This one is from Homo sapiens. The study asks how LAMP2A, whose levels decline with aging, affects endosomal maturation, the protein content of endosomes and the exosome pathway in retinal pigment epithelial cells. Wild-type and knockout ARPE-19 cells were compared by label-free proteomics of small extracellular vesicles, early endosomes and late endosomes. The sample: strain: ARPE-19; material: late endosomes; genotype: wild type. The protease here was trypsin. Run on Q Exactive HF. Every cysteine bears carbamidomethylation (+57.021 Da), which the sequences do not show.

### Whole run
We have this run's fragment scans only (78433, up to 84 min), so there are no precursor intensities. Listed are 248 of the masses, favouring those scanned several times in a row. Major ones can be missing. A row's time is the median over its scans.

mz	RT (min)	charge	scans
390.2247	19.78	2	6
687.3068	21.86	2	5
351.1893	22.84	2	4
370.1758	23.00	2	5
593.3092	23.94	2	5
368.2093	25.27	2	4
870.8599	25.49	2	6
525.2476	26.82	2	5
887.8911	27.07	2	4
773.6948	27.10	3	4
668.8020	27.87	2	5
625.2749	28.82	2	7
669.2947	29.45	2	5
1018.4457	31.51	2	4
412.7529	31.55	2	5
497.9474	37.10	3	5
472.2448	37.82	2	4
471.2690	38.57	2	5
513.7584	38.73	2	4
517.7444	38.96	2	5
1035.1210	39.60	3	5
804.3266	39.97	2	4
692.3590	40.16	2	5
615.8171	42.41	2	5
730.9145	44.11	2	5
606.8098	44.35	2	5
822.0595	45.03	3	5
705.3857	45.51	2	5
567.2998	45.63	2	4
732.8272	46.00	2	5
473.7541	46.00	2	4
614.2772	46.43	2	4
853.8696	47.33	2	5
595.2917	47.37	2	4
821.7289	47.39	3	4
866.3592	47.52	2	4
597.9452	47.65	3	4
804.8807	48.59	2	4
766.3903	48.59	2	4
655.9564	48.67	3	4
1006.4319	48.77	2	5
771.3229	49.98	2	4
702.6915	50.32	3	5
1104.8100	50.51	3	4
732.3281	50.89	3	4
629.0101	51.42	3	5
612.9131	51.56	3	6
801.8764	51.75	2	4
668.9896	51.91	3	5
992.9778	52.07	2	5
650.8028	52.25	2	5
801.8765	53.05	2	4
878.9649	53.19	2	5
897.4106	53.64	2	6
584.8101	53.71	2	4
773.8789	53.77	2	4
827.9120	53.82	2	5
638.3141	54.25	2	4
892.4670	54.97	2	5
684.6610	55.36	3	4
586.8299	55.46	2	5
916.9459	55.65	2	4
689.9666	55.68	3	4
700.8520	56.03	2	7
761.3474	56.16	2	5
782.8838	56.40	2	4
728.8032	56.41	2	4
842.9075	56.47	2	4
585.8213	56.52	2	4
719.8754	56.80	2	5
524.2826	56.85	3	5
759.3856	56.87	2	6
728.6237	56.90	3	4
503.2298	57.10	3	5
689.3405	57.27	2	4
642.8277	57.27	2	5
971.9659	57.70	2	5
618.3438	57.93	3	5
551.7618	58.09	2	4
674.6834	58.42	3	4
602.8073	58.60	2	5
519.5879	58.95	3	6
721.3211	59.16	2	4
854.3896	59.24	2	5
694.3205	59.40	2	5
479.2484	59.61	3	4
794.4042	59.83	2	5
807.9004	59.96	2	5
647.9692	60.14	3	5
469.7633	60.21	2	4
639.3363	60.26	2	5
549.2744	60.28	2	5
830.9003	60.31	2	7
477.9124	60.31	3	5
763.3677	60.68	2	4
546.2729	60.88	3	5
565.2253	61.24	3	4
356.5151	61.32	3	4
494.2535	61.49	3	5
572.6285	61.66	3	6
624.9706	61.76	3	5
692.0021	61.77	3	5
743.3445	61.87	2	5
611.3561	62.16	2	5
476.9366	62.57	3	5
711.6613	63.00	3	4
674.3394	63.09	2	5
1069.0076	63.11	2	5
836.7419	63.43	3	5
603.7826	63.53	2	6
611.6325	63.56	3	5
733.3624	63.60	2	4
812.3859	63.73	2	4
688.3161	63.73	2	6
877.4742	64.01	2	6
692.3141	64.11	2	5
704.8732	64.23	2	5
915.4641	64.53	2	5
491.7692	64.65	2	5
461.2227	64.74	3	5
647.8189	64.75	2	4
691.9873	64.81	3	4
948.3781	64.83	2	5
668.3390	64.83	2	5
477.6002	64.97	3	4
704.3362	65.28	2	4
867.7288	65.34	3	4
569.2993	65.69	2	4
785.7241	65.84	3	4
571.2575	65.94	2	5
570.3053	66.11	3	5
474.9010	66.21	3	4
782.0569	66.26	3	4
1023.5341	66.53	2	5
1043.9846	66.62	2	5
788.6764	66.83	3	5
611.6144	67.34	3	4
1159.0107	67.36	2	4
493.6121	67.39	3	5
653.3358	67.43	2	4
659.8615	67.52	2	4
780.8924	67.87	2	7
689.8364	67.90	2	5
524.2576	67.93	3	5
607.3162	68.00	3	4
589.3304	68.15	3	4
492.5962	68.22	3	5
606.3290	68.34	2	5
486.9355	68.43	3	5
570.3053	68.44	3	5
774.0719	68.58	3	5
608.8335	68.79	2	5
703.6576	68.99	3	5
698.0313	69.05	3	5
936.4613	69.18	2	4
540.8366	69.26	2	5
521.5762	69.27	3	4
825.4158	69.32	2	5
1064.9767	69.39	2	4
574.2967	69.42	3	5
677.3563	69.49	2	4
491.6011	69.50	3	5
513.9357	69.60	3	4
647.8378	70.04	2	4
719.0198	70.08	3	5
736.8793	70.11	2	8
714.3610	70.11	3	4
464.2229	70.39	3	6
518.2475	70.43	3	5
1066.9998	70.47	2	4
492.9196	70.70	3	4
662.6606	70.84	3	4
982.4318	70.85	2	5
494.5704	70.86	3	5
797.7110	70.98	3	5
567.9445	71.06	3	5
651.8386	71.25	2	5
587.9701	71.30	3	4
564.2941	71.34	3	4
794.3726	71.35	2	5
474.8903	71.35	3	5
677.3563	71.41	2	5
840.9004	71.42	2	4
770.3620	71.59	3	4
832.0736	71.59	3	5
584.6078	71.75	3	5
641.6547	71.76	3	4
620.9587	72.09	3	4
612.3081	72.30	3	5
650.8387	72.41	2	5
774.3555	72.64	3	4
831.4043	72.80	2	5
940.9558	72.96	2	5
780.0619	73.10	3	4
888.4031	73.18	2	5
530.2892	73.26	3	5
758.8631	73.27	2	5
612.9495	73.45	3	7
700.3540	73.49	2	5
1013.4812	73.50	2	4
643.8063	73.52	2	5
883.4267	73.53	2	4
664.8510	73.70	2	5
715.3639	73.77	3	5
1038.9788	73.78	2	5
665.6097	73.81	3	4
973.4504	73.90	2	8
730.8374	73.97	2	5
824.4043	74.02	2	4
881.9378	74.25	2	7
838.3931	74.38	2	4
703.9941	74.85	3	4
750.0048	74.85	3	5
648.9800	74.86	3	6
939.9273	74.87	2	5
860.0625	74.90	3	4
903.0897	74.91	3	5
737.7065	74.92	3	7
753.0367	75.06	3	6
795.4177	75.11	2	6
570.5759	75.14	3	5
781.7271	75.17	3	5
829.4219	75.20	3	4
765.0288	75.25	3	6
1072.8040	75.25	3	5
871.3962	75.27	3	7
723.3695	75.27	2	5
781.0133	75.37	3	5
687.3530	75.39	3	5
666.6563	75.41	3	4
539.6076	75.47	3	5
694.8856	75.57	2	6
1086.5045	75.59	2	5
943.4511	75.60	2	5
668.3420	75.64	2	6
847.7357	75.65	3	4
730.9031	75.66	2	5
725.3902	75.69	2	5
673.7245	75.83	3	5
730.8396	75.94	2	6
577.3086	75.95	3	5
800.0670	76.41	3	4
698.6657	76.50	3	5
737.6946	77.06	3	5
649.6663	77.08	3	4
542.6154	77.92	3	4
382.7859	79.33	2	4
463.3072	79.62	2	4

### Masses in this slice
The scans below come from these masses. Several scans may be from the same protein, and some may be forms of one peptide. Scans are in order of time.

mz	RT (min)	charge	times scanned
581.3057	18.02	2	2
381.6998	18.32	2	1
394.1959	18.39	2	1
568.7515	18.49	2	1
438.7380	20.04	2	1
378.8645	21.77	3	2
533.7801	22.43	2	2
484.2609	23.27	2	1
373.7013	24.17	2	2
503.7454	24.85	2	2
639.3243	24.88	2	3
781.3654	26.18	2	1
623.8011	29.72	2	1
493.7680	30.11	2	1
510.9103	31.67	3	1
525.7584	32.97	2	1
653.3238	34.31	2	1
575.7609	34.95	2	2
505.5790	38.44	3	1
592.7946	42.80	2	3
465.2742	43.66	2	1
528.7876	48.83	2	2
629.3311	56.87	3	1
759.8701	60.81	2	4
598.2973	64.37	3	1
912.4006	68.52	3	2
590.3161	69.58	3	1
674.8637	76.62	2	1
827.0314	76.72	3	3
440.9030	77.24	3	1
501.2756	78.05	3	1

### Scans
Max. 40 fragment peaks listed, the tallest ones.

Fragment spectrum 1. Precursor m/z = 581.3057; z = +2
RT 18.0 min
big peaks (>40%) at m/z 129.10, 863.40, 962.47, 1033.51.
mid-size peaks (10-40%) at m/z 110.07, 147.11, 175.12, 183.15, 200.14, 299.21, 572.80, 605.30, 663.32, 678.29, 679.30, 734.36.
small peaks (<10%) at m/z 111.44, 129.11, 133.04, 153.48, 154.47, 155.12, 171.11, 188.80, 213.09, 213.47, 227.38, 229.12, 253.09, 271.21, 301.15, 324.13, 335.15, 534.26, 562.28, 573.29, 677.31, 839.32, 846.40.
Assignment: KAVEATQVCR
Reliability: confident, 99%
Protein: Membrane-bound transcription factor site-2 protease (MBTPS2, O43462)
Peak labels: 175.12: y1, 335.15: y2, 562.28: y4, 663.32: y5, 734.36: y6, 863.40: y7, 962.47: y8, 1033.51: y9, 200.14: b2, 299.21: b3, 271.21: a3, 572.80: p-NH3^2+, 171.11: AV internal, 229.12: VE internal, 301.15: ATQ internal, 129.11: imm. R, 133.04: imm. C(cam)

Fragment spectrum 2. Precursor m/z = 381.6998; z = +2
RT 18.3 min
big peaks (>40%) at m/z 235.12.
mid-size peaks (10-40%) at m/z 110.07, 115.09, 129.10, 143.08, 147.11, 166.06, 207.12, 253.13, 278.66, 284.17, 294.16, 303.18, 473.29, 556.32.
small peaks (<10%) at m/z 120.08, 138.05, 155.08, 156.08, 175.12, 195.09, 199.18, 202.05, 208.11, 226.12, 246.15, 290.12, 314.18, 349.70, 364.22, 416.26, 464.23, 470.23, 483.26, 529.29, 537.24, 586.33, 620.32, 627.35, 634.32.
Assignment: AAM(ox)GLGAR
Reliability: confident, 99%
Protein: 2-hydroxyacyl-CoA lyase 2 (ILVBL, A1L0T0)
Peak labels: 175.12: y1, 246.15: y2, 303.18: y3, 416.26: y4, 473.29: y5, 620.32: y6, 143.08: b2, 290.12: b3, 556.32: y6-CH4SO, 226.12: b3-CH4SO, 115.09: a2

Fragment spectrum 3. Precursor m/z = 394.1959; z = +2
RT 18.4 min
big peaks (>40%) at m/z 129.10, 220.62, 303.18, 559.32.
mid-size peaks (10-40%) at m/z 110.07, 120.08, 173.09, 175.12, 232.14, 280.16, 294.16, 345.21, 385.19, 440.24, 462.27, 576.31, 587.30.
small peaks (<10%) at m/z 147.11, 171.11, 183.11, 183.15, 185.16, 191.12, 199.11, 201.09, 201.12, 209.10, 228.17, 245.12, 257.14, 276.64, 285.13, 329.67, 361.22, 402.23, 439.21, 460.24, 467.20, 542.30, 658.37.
Assignment: EAFHAGR
Reliability: confident, 99%
Protein: Aldehyde dehydrogenase family 3 member B1 (ALDH3B1, P43353)
Peak labels: 175.12: y1, 232.14: y2, 303.18: y3, 440.24: y4, 220.62: y4^2+, 587.30: y5, 294.16: y5^2+, 329.67: y6^2+, 201.09: b2, 467.20: b4-H2O, 173.09: a2, 385.19: p-H2O^2+, 209.10: HA internal, 257.14: FH-CO internal, 285.13: FH internal, 110.07: imm. H, 120.08: imm. F

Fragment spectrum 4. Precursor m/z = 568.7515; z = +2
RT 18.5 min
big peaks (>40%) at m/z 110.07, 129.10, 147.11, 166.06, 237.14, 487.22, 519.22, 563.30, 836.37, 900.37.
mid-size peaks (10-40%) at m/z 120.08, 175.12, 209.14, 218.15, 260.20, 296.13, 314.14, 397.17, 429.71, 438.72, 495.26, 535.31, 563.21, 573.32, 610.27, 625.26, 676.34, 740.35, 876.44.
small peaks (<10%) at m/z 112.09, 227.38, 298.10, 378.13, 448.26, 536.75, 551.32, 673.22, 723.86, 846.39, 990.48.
Assignment: VHCNNM(ox)FAK
Reliability: confident, 99%
Protein: Discoidin domain-containing receptor 2 (DDR2, Q16832)
Peak labels: 147.11: y1, 218.15: y2, 740.35: y6, 900.37: y7, 519.22: y8^2+, 237.14: b2, 397.17: b3, 625.26: b5, 129.10: y1-H2O, 448.26: y4-CH4SO, 676.34: y6-CH4SO, 836.37: y7-CH4SO, 487.22: y8-CH4SO^2+, 378.13: b6-NH3^2+, 209.14: a2, 298.10: HC internal, 110.07: imm. H, 120.08: imm. F

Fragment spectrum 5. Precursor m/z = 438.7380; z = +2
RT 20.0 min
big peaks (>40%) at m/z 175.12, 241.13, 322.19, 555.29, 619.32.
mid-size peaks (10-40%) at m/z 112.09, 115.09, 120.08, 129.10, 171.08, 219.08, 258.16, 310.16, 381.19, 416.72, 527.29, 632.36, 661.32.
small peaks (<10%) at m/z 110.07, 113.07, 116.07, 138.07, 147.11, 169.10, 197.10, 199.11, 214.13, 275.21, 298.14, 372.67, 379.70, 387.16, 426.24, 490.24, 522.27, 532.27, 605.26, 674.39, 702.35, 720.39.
Assignment: TRPAEFR
Reliability: confident, 99%
Protein: Aldehyde dehydrogenase family 3 member B1 (ALDH3B1, P43353)
Peak labels: 175.12: y1, 322.19: y2, 522.27: y4, 619.32: y5, 310.16: y5^2+, 258.16: b2, 426.24: b4, 555.29: b5, 379.70: y6-NH3^2+, 241.13: b2-NH3, 527.29: a5, 169.10: PA internal, 298.14: PAE internal, 112.09: imm. R-NH3, 120.08: imm. F

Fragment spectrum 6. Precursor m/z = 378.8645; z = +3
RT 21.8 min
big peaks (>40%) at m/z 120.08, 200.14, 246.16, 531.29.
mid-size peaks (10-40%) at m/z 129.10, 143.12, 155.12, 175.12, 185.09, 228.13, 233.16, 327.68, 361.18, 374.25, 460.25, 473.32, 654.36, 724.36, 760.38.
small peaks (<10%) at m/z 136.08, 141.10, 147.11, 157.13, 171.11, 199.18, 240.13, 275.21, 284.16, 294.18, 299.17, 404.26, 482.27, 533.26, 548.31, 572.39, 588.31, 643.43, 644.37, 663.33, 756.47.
Assignment: FLNPDGSEKK
Reliability: confident, 99%
Protein: Prostacyclin synthase (PTGIS, Q16647)
Peak labels: 147.11: y1, 275.21: y2, 548.31: y5, 663.33: y6, 760.38: y7, 129.10: y1-H2O, 233.16: a2, 120.08: imm. F

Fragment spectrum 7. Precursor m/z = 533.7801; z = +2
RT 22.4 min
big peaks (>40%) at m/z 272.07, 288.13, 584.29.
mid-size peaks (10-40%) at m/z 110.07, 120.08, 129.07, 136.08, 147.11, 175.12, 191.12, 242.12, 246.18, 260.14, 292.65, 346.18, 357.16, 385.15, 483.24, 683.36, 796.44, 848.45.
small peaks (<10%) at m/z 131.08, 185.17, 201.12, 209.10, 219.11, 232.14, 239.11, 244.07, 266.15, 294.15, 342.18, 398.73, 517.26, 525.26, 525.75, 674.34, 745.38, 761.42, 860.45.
Assignment: AFSNSSQVVK
Reliability: likely, 65%
Protein: Aldehyde dehydrogenase family 3 member B1 (ALDH3B1, P43353), if the peptide is right
Peak labels: 147.11: y1, 246.18: y2, 761.42: y7, 848.45: y8, 219.11: b2, 288.13: b3-H2O, 191.12: a2, 120.08: imm. F

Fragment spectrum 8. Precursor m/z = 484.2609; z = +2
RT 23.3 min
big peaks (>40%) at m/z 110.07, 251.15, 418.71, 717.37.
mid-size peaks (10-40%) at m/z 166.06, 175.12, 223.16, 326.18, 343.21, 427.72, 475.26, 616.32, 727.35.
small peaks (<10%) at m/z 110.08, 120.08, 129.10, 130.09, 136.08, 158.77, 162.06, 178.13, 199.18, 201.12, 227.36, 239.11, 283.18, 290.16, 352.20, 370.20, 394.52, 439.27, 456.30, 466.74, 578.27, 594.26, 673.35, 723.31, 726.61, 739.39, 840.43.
Assignment: LHTCLPAR
Reliability: confident, 99%
Protein: Membrane-bound transcription factor site-2 protease (MBTPS2, O43462)
Peak labels: 175.12: y1, 343.21: y3, 456.30: y4, 616.32: y5, 717.37: y6, 427.72: y7^2+, 251.15: b2, 352.20: b3, 326.18: y3-NH3, 439.27: y4-NH3, 418.71: y7-H2O^2+, 223.16: a2, 475.26: p-H2O^2+, 239.11: HT internal, 110.07: imm. H

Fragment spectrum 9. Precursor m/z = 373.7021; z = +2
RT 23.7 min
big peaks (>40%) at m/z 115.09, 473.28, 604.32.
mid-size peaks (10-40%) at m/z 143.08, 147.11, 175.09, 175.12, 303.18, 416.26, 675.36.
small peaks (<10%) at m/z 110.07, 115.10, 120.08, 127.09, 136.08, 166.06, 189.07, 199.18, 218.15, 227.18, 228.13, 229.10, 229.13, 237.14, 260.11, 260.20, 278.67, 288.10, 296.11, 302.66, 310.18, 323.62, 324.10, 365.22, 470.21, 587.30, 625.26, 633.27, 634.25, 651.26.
Against scan 2, the neutral mass is about 16.00 Da lighter. The peaks in common include scan 2's b2, y1, y3, y4 and y5. Moved by the same mass: scan 2's y6 to 604.32.
Assignment: AAMGLGAR
Reliability: confident, 99%
Protein: 2-hydroxyacyl-CoA lyase 2 (ILVBL, A1L0T0)
Peak labels: 175.12: y1, 303.18: y3, 416.26: y4, 473.28: y5, 604.32: y6, 302.66: y6^2+, 675.36: y7, 143.08: b2, 229.13: y2-NH3, 587.30: y6-NH3, 115.09: a2, 189.07: MG internal, 228.13: GLG internal, 260.11: AMG internal

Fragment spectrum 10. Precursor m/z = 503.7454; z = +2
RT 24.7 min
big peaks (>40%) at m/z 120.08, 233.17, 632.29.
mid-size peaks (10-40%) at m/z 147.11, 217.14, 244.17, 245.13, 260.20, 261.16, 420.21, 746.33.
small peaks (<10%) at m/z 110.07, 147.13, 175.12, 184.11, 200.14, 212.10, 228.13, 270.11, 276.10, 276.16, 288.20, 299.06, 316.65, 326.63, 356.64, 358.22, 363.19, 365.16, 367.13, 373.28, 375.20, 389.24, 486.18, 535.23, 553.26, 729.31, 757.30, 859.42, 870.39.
Against scan 6, this peptide measures about 128.10 Da lighter. The peaks in common include scan 6's y1. Shifted by that mass: that scan's y5 to 420.21 (y4 here), y6 to 535.23 (y5 here), y7 to 632.29 (y6 here).
Assignment: FLNPDGSEK
Reliability: confident, 99%
Protein: Prostacyclin synthase (PTGIS, Q16647)
Peak labels: 147.11: y1, 276.16: y2, 363.19: y3, 420.21: y4, 535.23: y5, 632.29: y6, 316.65: y6^2+, 746.33: y7, 859.42: y8, 261.16: b2, 375.20: b3, 365.16: y7-NH3^2+, 233.17: a2, 184.11: NP-CO internal, 200.14: LN-CO internal, 212.10: NP internal, 228.13: LN internal, 270.11: PDG internal, 486.18: PDGSE internal, 120.08: imm. F

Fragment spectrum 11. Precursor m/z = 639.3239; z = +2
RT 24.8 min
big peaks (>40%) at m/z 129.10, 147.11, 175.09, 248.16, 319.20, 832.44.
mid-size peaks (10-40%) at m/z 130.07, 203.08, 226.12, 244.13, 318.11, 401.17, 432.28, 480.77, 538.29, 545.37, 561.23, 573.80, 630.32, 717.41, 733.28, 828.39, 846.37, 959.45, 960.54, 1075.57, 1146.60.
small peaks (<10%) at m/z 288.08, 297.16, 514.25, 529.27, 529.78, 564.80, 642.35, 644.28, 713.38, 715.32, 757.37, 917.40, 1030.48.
Assignment: MADKDGDLIATK
Reliability: confident, 99%
Protein: Calumenin (CALU, O43852)
Peak labels: 147.11: y1, 248.16: y2, 319.20: y3, 432.28: y4, 545.37: y5, 717.41: y7, 832.44: y8, 960.54: y9, 480.77: y9^2+, 1075.57: y10, 538.29: y10^2+, 1146.60: y11, 573.80: y11^2+, 203.08: b2, 318.11: b3, 561.23: b5, 733.28: b7, 846.37: b8, 959.45: b9, 1030.48: b10, 129.10: y1-H2O, 529.78: y10-NH3^2+, 564.80: y11-H2O^2+, 175.09: a2, 630.32: p-H2O^2+, 244.13: DK internal, 288.08: DGD internal, 401.17: DGDL internal

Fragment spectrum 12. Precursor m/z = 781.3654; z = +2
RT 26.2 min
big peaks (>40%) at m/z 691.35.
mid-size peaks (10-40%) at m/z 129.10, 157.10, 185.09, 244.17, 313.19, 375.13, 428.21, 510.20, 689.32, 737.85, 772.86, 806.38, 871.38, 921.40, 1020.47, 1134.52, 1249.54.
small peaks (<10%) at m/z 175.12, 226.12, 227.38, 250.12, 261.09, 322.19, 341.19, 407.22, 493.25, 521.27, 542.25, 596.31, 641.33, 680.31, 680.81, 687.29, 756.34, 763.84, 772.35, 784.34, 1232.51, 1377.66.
Assignment: SPKDNVDDPTGNFR
Reliability: confident, 99%
Protein: Vesicular integral-membrane protein VIP36 (LMAN2, Q12907)
Peak labels: 175.12: y1, 322.19: y2, 493.25: y4, 691.35: y6, 806.38: y7, 921.40: y8, 1020.47: y9, 1134.52: y10, 1249.54: y11, 1377.66: y12, 689.32: y12^2+, 737.85: y13^2+, 185.09: b2, 313.19: b3, 428.21: b4, 542.25: b5, 641.33: b6, 871.38: b8, 1232.51: y11-NH3, 680.31: y12-H2O^2+, 680.81: y12-NH3^2+, 157.10: a2, 772.35: p-H2O^2+, 772.86: p-NH3^2+

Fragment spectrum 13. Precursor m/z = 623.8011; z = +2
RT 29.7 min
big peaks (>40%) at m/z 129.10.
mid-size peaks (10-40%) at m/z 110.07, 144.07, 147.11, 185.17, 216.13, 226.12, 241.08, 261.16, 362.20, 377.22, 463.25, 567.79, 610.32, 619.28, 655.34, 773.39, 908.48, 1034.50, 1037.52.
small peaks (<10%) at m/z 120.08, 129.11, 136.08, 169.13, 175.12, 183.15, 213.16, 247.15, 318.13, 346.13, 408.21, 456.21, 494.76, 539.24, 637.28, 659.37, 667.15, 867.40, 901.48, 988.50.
Assignment: (ac)-TDSKYFTTNK
Reliability: confident, 99%
Protein: AP-2 complex subunit beta (AP2B1, P63010)
Peak labels: 147.11: y1, 261.16: y2, 362.20: y3, 463.25: y4, 610.32: y5, 773.39: y6, 901.48: y7, 494.76: y8^2+, 144.07: b1, 346.13: b3, 637.28: b5, 129.10: y1-H2O, 241.08: b2-H2O, 456.21: b4-H2O, 619.28: b5-H2O, 867.40: b7-H2O, 318.13: a3, 216.13: SK internal, 120.08: imm. F, 136.08: imm. Y

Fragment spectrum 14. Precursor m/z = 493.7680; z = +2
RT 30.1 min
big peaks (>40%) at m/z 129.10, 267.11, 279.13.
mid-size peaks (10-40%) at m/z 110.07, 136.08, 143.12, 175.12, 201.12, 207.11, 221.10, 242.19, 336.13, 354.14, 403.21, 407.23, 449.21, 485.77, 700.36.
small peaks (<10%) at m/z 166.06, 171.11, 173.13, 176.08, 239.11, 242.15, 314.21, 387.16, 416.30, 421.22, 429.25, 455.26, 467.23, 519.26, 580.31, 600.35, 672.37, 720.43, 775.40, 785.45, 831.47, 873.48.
Assignment: EHSLIKPY
Reliability: confident, 99%
Protein: Vesicular integral-membrane protein VIP36 (LMAN2, Q12907)
Peak labels: 279.13: y2, 407.23: y3, 720.43: y6, 429.25: y7^2+, 267.11: b2, 354.14: b3, 467.23: b4, 580.31: b5, 336.13: b3-H2O, 449.21: b4-H2O, 239.11: a2, 173.13: SL-CO internal, 201.12: SL internal, 242.19: IK internal, 314.21: SLI internal, 110.07: imm. H, 136.08: imm. Y

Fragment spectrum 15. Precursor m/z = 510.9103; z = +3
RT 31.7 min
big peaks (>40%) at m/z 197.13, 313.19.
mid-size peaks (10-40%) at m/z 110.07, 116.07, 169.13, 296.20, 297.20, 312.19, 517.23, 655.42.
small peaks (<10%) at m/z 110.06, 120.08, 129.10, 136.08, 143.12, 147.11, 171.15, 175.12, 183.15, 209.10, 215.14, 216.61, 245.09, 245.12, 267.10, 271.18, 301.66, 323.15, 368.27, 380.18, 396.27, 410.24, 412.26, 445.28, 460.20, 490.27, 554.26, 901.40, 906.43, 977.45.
Assignment: HAGGHGIEFAPM(ox)YK
Reliability: probable, 90%
Protein: Discoidin domain-containing receptor 2 (DDR2, Q16832)
Peak labels: 147.11: y1, 554.26: y4, 901.40: y7, 209.10: b2, 323.15: b4, 460.20: b5, 517.23: b6, 380.18: b8^2+, 906.43: b9, 977.45: b10, 129.10: y1-H2O, 490.27: y4-CH4SO, 110.07: imm. H, 120.08: imm. F, 136.08: imm. Y

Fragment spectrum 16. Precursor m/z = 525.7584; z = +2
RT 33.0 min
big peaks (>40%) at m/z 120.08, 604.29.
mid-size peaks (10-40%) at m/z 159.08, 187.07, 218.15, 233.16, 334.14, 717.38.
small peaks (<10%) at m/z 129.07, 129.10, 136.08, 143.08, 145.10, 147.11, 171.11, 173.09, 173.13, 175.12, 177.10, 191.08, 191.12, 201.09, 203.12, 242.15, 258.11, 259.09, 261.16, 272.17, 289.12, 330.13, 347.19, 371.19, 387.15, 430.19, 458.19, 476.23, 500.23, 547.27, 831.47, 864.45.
Assignment: DAFLGAEEAK
Reliability: confident, 99%
Protein: Calumenin (CALU, O43852)
Peak labels: 147.11: y1, 218.15: y2, 347.19: y3, 476.23: y4, 547.27: y5, 604.29: y6, 717.38: y7, 864.45: y8, 187.07: b2, 334.14: b3, 129.10: y1-H2O, 159.08: a2, 129.07: GA internal, 171.11: LG internal, 173.09: AE-CO internal, 201.09: AE internal, 233.16: FL-CO internal, 242.15: LGA internal, 258.11: GAE internal, 259.09: EE internal, 261.16: FL internal, 330.13: AEE internal, 371.19: LGAE internal, 387.15: GAEE internal, 120.08: imm. F

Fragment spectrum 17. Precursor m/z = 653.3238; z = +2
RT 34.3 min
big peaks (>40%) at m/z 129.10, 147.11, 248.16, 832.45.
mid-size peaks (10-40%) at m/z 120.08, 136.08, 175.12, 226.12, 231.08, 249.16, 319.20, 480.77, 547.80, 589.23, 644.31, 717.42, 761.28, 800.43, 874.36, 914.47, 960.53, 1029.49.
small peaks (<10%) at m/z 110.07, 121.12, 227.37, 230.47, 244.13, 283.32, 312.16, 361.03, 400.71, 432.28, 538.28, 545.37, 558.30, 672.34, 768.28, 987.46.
Relative to scan 11, the neutral mass is about 28.00 Da heavier. The peaks in common include that scan's y3, y4, y5, y7, y8, y9, y9^2+ and y10^2+. Moved by the same mass: that scan's b2 to 231.08, b5 to 589.23, b7 to 761.28, b8 to 874.36, b9 to 987.46.
Assignment: (fo)-MADKDGDLIATK
Reliability: probable, 85%
Protein: Calumenin (CALU, O43852)
Peak labels: 147.11: y1, 248.16: y2, 319.20: y3, 432.28: y4, 545.37: y5, 717.42: y7, 832.45: y8, 960.53: y9, 480.77: y9^2+, 538.28: y10^2+, 231.08: b2, 589.23: b5, 761.28: b7, 874.36: b8, 987.46: b9, 129.10: y1-H2O, 644.31: p-H2O^2+, 244.13: DK internal

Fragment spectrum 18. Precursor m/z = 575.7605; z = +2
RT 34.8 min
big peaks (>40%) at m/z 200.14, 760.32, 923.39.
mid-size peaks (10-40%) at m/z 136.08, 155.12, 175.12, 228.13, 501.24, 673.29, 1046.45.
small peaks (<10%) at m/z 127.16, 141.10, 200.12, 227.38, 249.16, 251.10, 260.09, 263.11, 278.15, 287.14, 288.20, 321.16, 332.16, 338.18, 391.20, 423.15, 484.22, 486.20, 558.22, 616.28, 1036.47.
Assignment: NLYSGDYYR
Reliability: confident, 99%
Protein: Discoidin domain-containing receptor 2 (DDR2, Q16832)
Peak labels: 175.12: y1, 338.18: y2, 501.24: y3, 673.29: y5, 760.32: y6, 923.39: y7, 1036.47: y8, 228.13: b2, 391.20: b3, 321.16: y2-NH3, 484.22: y3-NH3, 200.14: a2, 251.10: YS internal, 260.09: SGD internal, 423.15: YSGD internal, 136.08: imm. Y

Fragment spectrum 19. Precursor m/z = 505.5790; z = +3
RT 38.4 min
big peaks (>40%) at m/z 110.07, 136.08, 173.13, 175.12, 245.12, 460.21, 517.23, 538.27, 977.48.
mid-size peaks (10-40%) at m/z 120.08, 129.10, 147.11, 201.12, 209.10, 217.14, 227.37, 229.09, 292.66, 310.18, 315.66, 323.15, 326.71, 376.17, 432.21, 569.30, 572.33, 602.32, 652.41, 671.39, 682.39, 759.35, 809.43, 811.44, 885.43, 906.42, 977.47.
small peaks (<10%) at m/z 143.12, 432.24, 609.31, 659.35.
Compared with scan 15, this peptide measures about 15.99 Da lighter. Recurring here: that scan's b2, b4, b5, b6, b9, b10 and y1. Shifted by that mass: that scan's y4 to 538.27.
Assignment: HAGGHGIEFAPMYK
Reliability: confident, 99%
Protein: Discoidin domain-containing receptor 2 (DDR2, Q16832)
Peak labels: 147.11: y1, 310.18: y2, 538.27: y4, 609.31: y5, 209.10: b2, 323.15: b4, 460.21: b5, 517.23: b6, 315.66: b7^2+, 759.35: b8, 906.42: b9, 977.47: b10, 129.10: y1-H2O, 432.21: a5, 110.07: imm. H, 120.08: imm. F, 136.08: imm. Y

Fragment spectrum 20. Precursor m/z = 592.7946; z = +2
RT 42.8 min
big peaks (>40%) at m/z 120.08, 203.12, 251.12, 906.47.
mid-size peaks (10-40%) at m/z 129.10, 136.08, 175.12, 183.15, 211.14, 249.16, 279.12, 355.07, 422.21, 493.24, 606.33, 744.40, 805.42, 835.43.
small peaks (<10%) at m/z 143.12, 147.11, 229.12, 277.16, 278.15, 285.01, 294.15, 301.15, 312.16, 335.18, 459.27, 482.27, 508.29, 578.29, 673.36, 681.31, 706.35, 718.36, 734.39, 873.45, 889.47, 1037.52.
Assignment: FMATQIASGMK
Reliability: confident, 99%
Protein: Discoidin domain-containing receptor 2 (DDR2, Q16832)
Peak labels: 147.11: y1, 278.15: y2, 335.18: y3, 422.21: y4, 493.24: y5, 606.33: y6, 734.39: y7, 835.43: y8, 906.47: y9, 1037.52: y10, 279.12: b2, 129.10: y1-H2O, 251.12: a2, 301.15: ATQ internal, 120.08: imm. F

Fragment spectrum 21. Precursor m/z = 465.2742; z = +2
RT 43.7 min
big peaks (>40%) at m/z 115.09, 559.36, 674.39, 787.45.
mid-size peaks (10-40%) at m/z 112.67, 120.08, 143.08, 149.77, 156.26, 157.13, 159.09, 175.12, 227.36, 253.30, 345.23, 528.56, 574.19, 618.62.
Assignment: AALDTLGLR
Reliability: confident, 98%
Protein: Uncharacterized protein C6orf47 (C6orf47, O95873)
Peak labels: 175.12: y1, 345.23: y3, 559.36: y5, 674.39: y6, 143.08: b2, 115.09: a2

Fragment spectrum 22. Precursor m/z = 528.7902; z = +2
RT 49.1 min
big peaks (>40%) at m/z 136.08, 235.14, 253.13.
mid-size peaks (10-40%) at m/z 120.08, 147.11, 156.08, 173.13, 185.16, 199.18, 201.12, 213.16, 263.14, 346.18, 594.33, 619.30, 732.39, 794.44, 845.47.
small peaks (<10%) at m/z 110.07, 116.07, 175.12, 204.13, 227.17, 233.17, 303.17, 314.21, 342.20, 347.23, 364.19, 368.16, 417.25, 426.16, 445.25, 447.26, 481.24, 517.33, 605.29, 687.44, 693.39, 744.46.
Assignment: YVTVLLDPH
Reliability: confident, 99%
Protein: Prostacyclin synthase (PTGIS, Q16647)
Peak labels: 156.08: y1, 253.13: y2, 368.16: y3, 481.24: y4, 594.33: y5, 693.39: y6, 794.44: y7, 447.26: y8^2+, 263.14: b2, 364.19: b3, 346.18: b3-H2O, 445.25: b4-H2O, 235.14: a2, 173.13: VT-CO internal, 185.16: VL-CO internal, 199.18: LL-CO internal, 201.12: VT internal, 213.16: VL internal, 227.17: LL internal, 314.21: TVL internal, 342.20: LLD internal, 110.07: imm. H, 136.08: imm. Y

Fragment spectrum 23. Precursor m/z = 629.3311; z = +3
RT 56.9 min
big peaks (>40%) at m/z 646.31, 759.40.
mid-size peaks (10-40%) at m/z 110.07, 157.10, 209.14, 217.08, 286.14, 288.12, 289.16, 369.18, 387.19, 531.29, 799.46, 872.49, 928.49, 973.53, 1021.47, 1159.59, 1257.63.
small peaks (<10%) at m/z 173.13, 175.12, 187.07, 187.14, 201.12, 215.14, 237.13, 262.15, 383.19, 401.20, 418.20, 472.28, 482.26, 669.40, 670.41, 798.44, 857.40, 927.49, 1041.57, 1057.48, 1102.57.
Assignment: not identified

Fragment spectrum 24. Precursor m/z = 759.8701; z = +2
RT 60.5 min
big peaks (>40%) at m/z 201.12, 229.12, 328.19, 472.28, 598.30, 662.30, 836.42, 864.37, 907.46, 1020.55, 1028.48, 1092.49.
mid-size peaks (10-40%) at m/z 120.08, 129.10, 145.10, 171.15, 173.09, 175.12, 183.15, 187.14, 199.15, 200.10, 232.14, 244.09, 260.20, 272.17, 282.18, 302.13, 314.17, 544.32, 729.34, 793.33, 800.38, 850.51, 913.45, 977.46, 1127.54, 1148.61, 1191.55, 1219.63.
Assignment: EVVVDLAMPM(ox)ADGR
Reliability: confident, 98%
Protein: Prostacyclin synthase (PTGIS, Q16647)
Peak labels: 175.12: y1, 232.14: y2, 662.30: y6, 793.33: y7, 864.37: y8, 977.46: y9, 1092.49: y10, 1191.55: y11, 229.12: b2, 328.19: b3, 598.30: y6-CH4SO, 800.38: y8-CH4SO, 913.45: y9-CH4SO, 1028.48: y10-CH4SO, 201.12: a2, 244.09: ADG internal, 314.17: VVD internal

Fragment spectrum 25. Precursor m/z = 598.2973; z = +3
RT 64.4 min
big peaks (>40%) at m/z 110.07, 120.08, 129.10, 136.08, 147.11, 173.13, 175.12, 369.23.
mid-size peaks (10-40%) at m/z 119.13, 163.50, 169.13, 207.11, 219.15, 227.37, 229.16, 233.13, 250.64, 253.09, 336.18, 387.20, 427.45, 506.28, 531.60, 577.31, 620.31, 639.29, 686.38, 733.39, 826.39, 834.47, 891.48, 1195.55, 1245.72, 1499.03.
Assignment: unknown

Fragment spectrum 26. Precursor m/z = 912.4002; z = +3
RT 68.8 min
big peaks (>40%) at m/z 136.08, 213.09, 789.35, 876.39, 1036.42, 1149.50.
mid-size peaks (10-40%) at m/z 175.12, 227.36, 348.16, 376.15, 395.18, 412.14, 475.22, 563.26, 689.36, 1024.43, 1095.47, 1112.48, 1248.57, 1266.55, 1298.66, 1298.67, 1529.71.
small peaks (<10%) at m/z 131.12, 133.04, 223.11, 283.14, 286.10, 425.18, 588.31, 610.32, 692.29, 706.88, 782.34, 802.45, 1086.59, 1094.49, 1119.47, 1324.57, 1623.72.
Assignment: YFNAGQTCVAPDYVLCSPEMQER
Reliability: confident, 99%
Protein: Aldehyde dehydrogenase family 3 member B1 (ALDH3B1, P43353) (or a close relative)
Peak labels: 175.12: y1, 563.26: y4, 789.35: y6, 395.18: y6^2+, 876.39: y7, 1036.42: y8, 1149.50: y9, 1248.57: y10, 1623.72: y13, 425.18: b3, 782.34: b7, 1112.48: b10, 1324.57: b12, 1095.47: b10-NH3, 283.14: a2, 213.09: PD internal, 376.15: PDY internal, 475.22: PDYV internal, 133.04: imm. C(cam), 136.08: imm. Y

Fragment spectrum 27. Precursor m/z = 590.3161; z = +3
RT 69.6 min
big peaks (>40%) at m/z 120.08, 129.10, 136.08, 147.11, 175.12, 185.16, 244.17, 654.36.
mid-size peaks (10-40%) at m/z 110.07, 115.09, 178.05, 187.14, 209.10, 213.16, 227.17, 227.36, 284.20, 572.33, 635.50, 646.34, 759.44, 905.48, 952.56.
Assignment: unassigned

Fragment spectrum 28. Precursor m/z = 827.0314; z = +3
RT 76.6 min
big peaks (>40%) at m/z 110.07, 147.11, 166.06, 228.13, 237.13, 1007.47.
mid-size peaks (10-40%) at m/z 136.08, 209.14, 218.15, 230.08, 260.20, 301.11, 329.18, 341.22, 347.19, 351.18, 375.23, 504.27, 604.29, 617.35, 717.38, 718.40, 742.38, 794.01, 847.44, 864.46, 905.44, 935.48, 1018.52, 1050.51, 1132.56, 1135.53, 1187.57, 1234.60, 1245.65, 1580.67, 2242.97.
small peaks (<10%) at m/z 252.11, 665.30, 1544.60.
Compared with scan 16, the neutral mass is about 1428.57 Da heavier. Recurring here: that scan's y1, y2, y3, y6, y7 and y8.
Assignment: VHNDAQSFDYDHDAFLGAEEAK
Reliability: confident, 99%
Protein: Calumenin (CALU, O43852)
Peak labels: 147.11: y1, 218.15: y2, 347.19: y3, 604.29: y6, 717.38: y7, 864.46: y8, 935.48: y9, 1050.51: y10, 1187.57: y11, 1580.67: y14, 2242.97: y20, 794.01: y21^3+, 237.13: b2, 351.18: b3, 665.30: b6, 1544.60: b13, 329.18: y3-H2O, 209.14: a2, 230.08: ND internal, 252.11: HN internal, 301.11: NDA internal, 110.07: imm. H, 136.08: imm. Y
Probably co-isolated: AGVLSQADYLNLVQCETLEDLK (3+), giving 228.13: b3, 260.20: y2, 341.22: b4, 375.23: y3, 504.27: y4, 617.35: y5, 718.40: y6, 742.38: b8, 847.44: y7, 905.44: b9, 1007.47: y8, 1018.52: b10, 1132.56: b11, 1135.53: y9, 1234.60: y10, 1245.65: b12

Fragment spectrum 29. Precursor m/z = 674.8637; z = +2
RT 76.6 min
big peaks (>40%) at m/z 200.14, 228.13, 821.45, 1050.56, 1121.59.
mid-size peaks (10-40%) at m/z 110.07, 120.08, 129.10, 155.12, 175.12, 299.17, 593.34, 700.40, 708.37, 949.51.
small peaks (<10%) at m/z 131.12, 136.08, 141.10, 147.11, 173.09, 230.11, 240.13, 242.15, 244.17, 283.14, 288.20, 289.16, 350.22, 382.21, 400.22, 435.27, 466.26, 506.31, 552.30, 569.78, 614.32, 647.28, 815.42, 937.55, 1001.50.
Assignment: NLATQLDSAFIR
Reliability: confident, 99%
Protein: Aldehyde dehydrogenase family 3 member B1 (ALDH3B1, P43353)
Peak labels: 175.12: y1, 288.20: y2, 435.27: y3, 506.31: y4, 593.34: y5, 708.37: y6, 821.45: y7, 949.51: y8, 1050.56: y9, 1121.59: y10, 228.13: b2, 299.17: b3, 400.22: b4, 466.26: y8-H2O^2+, 552.30: y10-H2O^2+, 382.21: b4-H2O, 200.14: a2, 173.09: AT internal, 230.11: TQ internal, 242.15: QL internal, 120.08: imm. F

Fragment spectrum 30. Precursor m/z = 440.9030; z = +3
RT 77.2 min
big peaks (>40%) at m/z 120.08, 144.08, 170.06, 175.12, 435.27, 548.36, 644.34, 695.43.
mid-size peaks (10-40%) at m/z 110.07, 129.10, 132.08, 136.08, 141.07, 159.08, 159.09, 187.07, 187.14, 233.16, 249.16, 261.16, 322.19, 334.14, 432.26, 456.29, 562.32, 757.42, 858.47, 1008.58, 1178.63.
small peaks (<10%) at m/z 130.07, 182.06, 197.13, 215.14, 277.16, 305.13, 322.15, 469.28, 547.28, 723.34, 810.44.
Assignment: WYITLPDKER
Reliability: confident, 99%
Protein: AP-1 complex subunit sigma-3 (AP1S3, Q96PC3)
Peak labels: 175.12: y1, 432.26: y3, 547.28: y4, 644.34: y5, 757.42: y6, 858.47: y7, 136.08: imm. Y, 159.09: imm. W

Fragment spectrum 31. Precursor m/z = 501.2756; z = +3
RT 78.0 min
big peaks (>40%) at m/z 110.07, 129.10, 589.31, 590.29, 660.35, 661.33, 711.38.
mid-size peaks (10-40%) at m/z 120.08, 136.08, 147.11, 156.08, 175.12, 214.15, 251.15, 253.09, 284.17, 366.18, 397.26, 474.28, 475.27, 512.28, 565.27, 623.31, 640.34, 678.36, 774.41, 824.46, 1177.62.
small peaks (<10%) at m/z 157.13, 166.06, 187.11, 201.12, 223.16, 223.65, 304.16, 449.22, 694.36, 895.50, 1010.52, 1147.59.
Assignment: QLLHDALAQDLHK
Reliability: confident, 99%
Protein: Aldehyde dehydrogenase family 3 member B1 (ALDH3B1, P43353)
Peak labels: 147.11: y1, 284.17: y2, 397.26: y3, 512.28: y4, 640.34: y5, 711.38: y6, 824.46: y7, 895.50: y8, 1010.52: y9, 1147.59: y10, 304.16: b5^2+, 678.36: b6, 129.10: y1-H2O, 623.31: y5-NH3, 694.36: y6-NH3, 474.28: b4-H2O, 475.27: b4-NH3, 589.31: b5-H2O, 590.29: b5-NH3, 660.35: b6-H2O, 661.33: b6-NH3, 774.41: b7-NH3, 214.15: a2, 223.16: LH-CO internal, 251.15: LH internal, 253.09: HD internal, 366.18: LHD internal, 110.07: imm. H

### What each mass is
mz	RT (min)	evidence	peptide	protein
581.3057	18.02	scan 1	KAVEATQVCR	MBTPS2
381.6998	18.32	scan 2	AAM(ox)GLGAR	ILVBL
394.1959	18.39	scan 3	EAFHAGR	ALDH3B1
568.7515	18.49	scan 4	VHCNNM(ox)FAK	DDR2
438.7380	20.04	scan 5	TRPAEFR	ALDH3B1
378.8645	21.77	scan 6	FLNPDGSEKK	PTGIS
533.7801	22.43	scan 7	AFSNSSQVVK (uncertain)	ALDH3B1, if the peptide is right
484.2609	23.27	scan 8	LHTCLPAR	MBTPS2
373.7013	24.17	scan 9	AAMGLGAR	ILVBL
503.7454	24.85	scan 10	FLNPDGSEK	PTGIS
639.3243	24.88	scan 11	MADKDGDLIATK	CALU
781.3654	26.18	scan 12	SPKDNVDDPTGNFR	LMAN2
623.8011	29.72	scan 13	(ac)-TDSKYFTTNK	AP2B1
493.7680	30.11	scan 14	EHSLIKPY	LMAN2
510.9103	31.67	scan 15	HAGGHGIEFAPM(ox)YK	DDR2
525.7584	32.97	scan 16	DAFLGAEEAK	CALU
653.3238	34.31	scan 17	(fo)-MADKDGDLIATK	CALU
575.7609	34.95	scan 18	NLYSGDYYR	DDR2
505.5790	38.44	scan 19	HAGGHGIEFAPMYK	DDR2
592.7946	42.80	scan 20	FMATQIASGMK	DDR2
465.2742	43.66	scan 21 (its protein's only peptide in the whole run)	AALDTLGLR	C6orf47 (rests on one peptide)
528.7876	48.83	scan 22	YVTVLLDPH	PTGIS
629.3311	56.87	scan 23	not assigned	-
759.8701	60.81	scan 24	EVVVDLAMPM(ox)ADGR	PTGIS
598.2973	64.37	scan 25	not assigned	-
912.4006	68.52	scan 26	YFNAGQTCVAPDYVLCSPEMQER	ALDH3B1 (or a close relative)
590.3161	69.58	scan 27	not assigned	-
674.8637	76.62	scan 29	NLATQLDSAFIR	ALDH3B1
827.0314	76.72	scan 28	VHNDAQSFDYDHDAFLGAEEAK	CALU
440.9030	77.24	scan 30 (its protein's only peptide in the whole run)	WYITLPDKER	AP1S3 (rests on one peptide)
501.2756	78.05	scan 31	QLLHDALAQDLHK	ALDH3B1

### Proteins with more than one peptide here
- Scans 1 and 8: 2 peptides of Membrane-bound transcription factor site-2 protease (MBTPS2, O43462). These scans cover residues 355-372 of its 519 residues.
- Scans 3, 5, 26, 29 and 31: 5 peptides of Aldehyde dehydrogenase family 3 member B1 (ALDH3B1, P43353). These scans cover residues 13-26, 42-54, 90-101 and 237-259 of its 468 residues. 1 of the peptides could also come from a close relative. Scan 7 may belong here too.
- Scans 4, 15, 18, 19 and 20: 4 peptides of Discoidin domain-containing receptor 2 (DDR2, Q16832). These scans cover residues 106-119, 286-294, 689-699 and 734-742 of its 855 residues.
- Scans 6, 10, 22 and 24: 4 peptides of Prostacyclin synthase (PTGIS, Q16647). These scans cover residues 73-81, 360-373 and 409-418 of its 500 residues.
- Scans 11, 16, 17 and 28: 3 peptides of Calumenin (CALU, O43852). These scans cover residues 38-59 and 162-173 of its 315 residues.
- Scans 12 and 14: 2 peptides of Vesicular integral-membrane protein VIP36 (LMAN2, Q12907). These scans cover residues 57-64 and 301-314 of its 356 residues.